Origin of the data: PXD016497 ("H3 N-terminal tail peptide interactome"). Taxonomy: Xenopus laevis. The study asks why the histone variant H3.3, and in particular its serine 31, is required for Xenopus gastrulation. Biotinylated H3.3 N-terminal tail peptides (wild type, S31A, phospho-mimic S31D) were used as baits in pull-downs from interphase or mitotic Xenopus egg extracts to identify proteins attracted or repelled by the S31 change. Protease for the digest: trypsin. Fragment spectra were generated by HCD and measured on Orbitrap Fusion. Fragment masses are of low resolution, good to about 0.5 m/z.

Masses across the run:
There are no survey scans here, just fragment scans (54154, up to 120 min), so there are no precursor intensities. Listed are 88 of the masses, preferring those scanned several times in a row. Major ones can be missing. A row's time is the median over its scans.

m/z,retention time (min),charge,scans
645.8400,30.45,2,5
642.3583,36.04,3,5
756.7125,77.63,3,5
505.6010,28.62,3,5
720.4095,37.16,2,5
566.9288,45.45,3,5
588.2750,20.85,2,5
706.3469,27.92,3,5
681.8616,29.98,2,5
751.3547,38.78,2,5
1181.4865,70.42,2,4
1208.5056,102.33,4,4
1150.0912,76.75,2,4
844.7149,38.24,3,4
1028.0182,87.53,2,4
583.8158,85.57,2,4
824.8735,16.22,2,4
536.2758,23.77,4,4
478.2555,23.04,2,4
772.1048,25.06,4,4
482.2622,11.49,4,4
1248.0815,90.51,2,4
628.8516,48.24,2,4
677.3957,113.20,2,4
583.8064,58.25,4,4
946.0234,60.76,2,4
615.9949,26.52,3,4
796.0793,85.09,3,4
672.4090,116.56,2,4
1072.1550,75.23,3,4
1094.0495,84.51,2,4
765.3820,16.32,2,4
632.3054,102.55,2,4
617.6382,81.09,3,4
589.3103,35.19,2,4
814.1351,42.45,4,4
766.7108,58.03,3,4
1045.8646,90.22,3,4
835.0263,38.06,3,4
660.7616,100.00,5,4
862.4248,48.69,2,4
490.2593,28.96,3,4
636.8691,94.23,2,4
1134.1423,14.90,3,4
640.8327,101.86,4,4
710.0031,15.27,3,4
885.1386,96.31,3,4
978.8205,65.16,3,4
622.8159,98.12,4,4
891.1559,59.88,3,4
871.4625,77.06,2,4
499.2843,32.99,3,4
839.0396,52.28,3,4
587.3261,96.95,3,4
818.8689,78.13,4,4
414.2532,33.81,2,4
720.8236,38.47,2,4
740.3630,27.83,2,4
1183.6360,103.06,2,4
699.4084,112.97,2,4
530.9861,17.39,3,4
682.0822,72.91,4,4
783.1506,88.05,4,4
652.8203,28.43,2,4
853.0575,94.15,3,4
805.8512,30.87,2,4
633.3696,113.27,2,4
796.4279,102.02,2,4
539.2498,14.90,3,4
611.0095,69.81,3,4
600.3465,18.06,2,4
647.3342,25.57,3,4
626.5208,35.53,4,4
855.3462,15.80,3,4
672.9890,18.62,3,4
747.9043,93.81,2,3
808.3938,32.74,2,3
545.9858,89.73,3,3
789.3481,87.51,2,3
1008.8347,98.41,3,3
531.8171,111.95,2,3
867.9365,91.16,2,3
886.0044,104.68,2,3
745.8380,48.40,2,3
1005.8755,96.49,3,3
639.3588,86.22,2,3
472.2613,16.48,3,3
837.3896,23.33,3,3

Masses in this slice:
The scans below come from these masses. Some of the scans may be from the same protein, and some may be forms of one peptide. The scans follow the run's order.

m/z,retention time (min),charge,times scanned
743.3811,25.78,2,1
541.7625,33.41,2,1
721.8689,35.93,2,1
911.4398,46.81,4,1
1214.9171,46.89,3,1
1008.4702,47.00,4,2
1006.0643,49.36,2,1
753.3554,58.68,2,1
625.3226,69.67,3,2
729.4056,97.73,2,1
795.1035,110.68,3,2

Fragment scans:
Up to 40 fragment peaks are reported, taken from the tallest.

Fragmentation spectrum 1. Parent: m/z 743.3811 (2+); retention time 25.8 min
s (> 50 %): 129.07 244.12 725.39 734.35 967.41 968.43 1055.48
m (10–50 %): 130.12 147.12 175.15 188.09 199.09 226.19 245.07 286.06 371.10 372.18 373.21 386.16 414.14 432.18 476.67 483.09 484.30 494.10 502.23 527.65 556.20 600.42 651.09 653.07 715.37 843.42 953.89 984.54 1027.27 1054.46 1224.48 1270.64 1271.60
Identified fragments:
y1-H2O	129.07
y1	147.12
a2	188.09
b2-NH3	199.09
y2-H2O	226.19
y2	244.12
b3-NH3	286.06
y4	386.16
b4-H2O	414.14
b4	432.18
y10++	484.30
b5-NH3	502.23
y11++	527.65
y6	556.20
parent-H2O++	734.35
y10	967.41
y10 isotope	968.43
y11	1054.46
b13-H2O	1224.48
y13	1270.64
y13 isotope	1271.60
Likeliest peptide: QSSESPSQVAVAAPK [99%]
Protein: a variant or close relative of Eukaryotic Translation initiation factor 4 gamma 1 isoform X1 (eif4g1.L, A0A8J0V8H5)

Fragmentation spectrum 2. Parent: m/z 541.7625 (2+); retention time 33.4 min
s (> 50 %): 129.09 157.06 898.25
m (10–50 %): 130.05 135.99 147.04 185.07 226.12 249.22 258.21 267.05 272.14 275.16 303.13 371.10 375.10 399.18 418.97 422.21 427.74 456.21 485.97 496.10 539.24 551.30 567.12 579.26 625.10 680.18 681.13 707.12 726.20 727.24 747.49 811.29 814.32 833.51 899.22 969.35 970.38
Identified fragments:
y1-H2O	129.09
y1	147.04
a2	157.06
b2	185.07
b3	272.14
y2	275.16
y3	422.21
y4	551.30
y5	680.18
y6	811.29
y7	898.25
y8	969.35
Likeliest peptide: LASMEEFQK [99%]
Protein: Cytoskeleton-associated protein 5-A (ckap5-a, Q9PT63)

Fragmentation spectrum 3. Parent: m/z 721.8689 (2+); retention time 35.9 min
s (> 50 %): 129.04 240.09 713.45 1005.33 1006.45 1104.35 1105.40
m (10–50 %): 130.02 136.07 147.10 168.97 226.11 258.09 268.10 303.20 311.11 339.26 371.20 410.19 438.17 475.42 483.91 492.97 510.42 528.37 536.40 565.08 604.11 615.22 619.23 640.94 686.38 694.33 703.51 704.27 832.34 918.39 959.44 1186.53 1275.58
Identified fragments:
y1-H2O	129.04
y1	147.10
b2	168.97
b3	240.09
b4	339.26
y3	371.20
b5	438.17
y5	615.22
y13++	686.38
y8	918.39
b10	959.44
y9	1005.33
y9 isotope	1006.45
y10	1104.35
y10 isotope	1105.40
y11-NH3	1186.53
Likeliest peptide: APAVVSSTDMLHSK [99%]
Protein: Cytoskeleton-associated protein 5-A (ckap5-a, Q9PT63)

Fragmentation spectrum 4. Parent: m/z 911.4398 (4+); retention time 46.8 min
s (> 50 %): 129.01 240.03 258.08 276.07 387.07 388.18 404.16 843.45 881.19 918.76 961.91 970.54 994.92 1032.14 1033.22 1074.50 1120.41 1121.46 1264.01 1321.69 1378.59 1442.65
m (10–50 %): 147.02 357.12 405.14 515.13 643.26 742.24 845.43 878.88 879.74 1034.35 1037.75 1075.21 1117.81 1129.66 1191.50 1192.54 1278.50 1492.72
Identified fragments:
y1-H2O	129.01
y1	147.02
b2-H2O	240.03
b2	258.08
b3-H2O	387.07
b4-H2O	515.13
b6-H2O	742.24
y7	845.43
y17++	878.88
y25+++	881.19
y26+++	918.76
y27+++	961.91
y19++	970.54
b17++ or y28+++	994.92
y29+++	1037.75
y10	1120.41
y11	1191.50
y24++	1264.01
y12	1278.50
y27++	1442.65
Likeliest peptide: EQFQQVELDSNQTRPSTTTSSSASSTNIDDLKK [99%]
Protein: a variant or close relative of Cytoskeleton-associated protein 5-A (ckap5-a, Q9PT63)

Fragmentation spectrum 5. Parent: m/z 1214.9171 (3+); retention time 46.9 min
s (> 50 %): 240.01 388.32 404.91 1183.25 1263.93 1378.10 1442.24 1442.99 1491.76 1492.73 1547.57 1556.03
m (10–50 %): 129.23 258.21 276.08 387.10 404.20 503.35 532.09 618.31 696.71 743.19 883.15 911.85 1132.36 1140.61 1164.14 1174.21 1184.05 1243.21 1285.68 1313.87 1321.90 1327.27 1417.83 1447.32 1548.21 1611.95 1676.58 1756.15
Same neutral mass as scan 4, in a different charge state and at about the same time. Shared peaks include scan 4's b2, y24++ and y27++.
Identified fragments:
b2-H2O	240.01
b2	258.21
b3-H2O	387.10
y3	388.32
b3	404.91
y4	503.35
y5	618.31
b6-NH3	743.19
b21-H2O++	1174.21
b21++	1183.25
y24++	1263.93
y26++	1378.10
y27++	1442.24
y28++	1491.76
b13	1547.57
y29++	1556.03
Likeliest peptide: EQFQQVELDSNQTRPSTTTSSSASSTNIDDLKK [90%]
Protein: a variant or close relative of Cytoskeleton-associated protein 5-A (ckap5-a, Q9PT63)

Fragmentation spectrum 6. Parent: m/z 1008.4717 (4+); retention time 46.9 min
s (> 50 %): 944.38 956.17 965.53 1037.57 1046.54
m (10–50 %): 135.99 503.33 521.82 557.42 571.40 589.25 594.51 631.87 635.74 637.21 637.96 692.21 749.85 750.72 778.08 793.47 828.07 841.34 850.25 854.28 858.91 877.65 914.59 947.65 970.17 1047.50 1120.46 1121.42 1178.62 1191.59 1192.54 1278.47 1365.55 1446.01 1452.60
Identified fragments:
immonium Y	135.99
y4	503.33
b8++	521.82
b9++	571.40
b10++	635.74
b11++	692.21
b12++	749.85
b13++	793.47
y16++	828.07
b14++	850.25
b15++	914.59
b25+++	947.65
y19++	970.17
b17++	1046.54
y10	1120.46
y10 isotope	1121.42
y11	1191.59
y11 isotope	1192.54
y12	1278.47
y13	1365.55
y27++	1446.01
y14	1452.60
Likeliest peptide: ESREQFQHVELDSNQTYPSTTTSSSASSTNIDDLKK [90%]
Protein: Cytoskeleton-associated protein 5-A (ckap5-a, Q9PT63)

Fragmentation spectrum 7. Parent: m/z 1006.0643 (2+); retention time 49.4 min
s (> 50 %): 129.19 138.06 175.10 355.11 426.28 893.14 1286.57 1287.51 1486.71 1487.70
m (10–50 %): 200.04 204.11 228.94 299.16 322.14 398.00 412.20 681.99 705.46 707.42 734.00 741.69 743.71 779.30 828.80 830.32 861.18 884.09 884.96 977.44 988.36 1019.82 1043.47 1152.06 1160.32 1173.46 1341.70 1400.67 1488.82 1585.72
Identified fragments:
b3	355.11
a4	398.00
b4	426.28
b7-H2O	707.42
y13++	743.71
y15++	828.80
y7	830.32
y16++	893.14
y9	1043.47
y11	1286.57
y13	1486.71
y13 isotope	1487.70
y14	1585.72
Likeliest peptide: IIQAVSLNENVQLNKAEK [90%]
Protein: a variant or close relative of Eukaryotic Translation initiation factor 4 gamma 1 isoform X1 (eif4g1.L, A0A8J0V8H5)

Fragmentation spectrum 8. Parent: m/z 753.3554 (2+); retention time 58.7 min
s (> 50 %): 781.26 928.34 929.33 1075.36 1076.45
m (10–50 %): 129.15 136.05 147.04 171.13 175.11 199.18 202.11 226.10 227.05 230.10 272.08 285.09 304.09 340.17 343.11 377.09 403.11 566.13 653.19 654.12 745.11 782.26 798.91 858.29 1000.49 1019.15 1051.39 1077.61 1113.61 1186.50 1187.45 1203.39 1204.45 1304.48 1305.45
Identified fragments:
immonium Y	136.05
y1	175.11
b2	202.11
b3-H2O	285.09
y2	304.09
y3	403.11
y4	566.13
y5	653.19
y5 isotope	654.12
parent-NH3++	745.11
y6	781.26
y6 isotope	782.26
y7	928.34
y7 isotope	929.33
y8	1075.36
y8 isotope	1076.45
y9-NH3	1186.50
y9	1203.39
y10	1304.48
Likeliest peptide: NSTQFFQSYVER [99%]
Protein: a variant or close relative of Cytoskeleton-associated protein 5-A (ckap5-a, Q9PT63)

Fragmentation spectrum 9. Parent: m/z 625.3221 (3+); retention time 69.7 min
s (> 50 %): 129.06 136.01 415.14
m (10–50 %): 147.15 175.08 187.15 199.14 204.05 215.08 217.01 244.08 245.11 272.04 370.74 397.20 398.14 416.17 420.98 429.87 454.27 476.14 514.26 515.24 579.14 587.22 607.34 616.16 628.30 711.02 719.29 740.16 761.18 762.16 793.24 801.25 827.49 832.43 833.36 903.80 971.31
Identified fragments:
y1-H2O	129.06
immonium Y	136.01
y1	147.15
y2	204.05
a2	217.01
y7++	370.74
y4-H2O	397.20
y4-NH3	398.14
y4	415.14
b8++	429.87
y5	514.26
y5 isotope	515.24
y16+++	587.22
b7	761.18
b7 isotope	762.16
b9	971.31
Likeliest peptide: DEEDKSGPIYIIVPNGK [99%]
Protein: Cytoskeleton-associated protein 5-A (ckap5-a, Q9PT63)

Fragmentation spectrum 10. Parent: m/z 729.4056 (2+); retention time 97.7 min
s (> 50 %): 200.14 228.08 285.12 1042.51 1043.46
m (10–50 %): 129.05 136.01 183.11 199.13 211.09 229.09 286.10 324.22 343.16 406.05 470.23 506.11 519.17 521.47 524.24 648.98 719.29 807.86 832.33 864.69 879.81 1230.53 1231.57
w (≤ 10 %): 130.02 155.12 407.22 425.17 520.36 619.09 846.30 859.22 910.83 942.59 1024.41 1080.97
Identified fragments:
y1-H2O	129.05
a2	200.14
b2-NH3	211.09
b2	228.08
b3	285.12
y4	406.05
y5	519.17
y7	719.29
y8	832.33
y10	1042.51
y10 isotope	1043.46
y12	1230.53
Likeliest peptide: NLGMPIITVLGDSK [99%]
Protein: Cytoskeleton-associated protein 5-A (ckap5-a, Q9PT63)

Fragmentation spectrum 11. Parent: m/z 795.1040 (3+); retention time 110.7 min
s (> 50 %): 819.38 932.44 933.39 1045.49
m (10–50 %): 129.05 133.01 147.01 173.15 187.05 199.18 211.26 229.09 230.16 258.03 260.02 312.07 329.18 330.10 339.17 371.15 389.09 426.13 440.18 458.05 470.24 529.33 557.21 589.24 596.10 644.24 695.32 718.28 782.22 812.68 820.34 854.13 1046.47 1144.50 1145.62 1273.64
Identified fragments:
y1-H2O	129.05
y1	147.01
b2	229.09
y2	260.02
b3-H2O	312.07
y3-H2O or b7++	371.15
y3	389.09
b4-H2O	440.18
b4	458.05
y4-H2O	470.24
b5	557.21
y5	589.24
b6	644.24
y6	718.28
y7	819.38
y7 isotope	820.34
y8	932.44
y9	1045.49
y9 isotope	1046.47
y10	1144.50
y10 isotope	1145.62
y11	1273.64
Likeliest peptide: LDTQVSPLQQEVLLTETVELK [99%]
Protein: a variant or close relative of Eukaryotic Translation initiation factor 4 gamma 1 isoform X1 (eif4g1.L, A0A8J0V8H5)

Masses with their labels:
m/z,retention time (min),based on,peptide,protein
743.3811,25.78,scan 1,QSSESPSQVAVAAPK,a variant or close relative of eif4g1.L
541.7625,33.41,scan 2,LASMEEFQK,ckap5-a
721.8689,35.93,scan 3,APAVVSSTDMLHSK,ckap5-a
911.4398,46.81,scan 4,EQFQQVELDSNQTRPSTTTSSSASSTNIDDLKK,a variant or close relative of ckap5-a
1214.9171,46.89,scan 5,EQFQQVELDSNQTRPSTTTSSSASSTNIDDLKK,a variant or close relative of ckap5-a
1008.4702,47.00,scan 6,ESREQFQHVELDSNQTYPSTTTSSSASSTNIDDLKK,ckap5-a
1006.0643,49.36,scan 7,IIQAVSLNENVQLNKAEK,a variant or close relative of eif4g1.L
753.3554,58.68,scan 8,NSTQFFQSYVER,a variant or close relative of ckap5-a
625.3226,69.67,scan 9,DEEDKSGPIYIIVPNGK,ckap5-a
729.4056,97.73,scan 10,NLGMPIITVLGDSK,ckap5-a
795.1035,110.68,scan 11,LDTQVSPLQQEVLLTETVELK,a variant or close relative of eif4g1.L

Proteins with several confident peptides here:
- Scans 1, 7 and 11: 3 peptides of Eukaryotic Translation initiation factor 4 gamma 1 isoform X1 (eif4g1.L, A0A8J0V8H5) or of its close relatives.
- Scans 2, 3, 4, 5, 6, 8, 9 and 10: 7 peptides of Cytoskeleton-associated protein 5-A (ckap5-a, Q9PT63) or of its close relatives.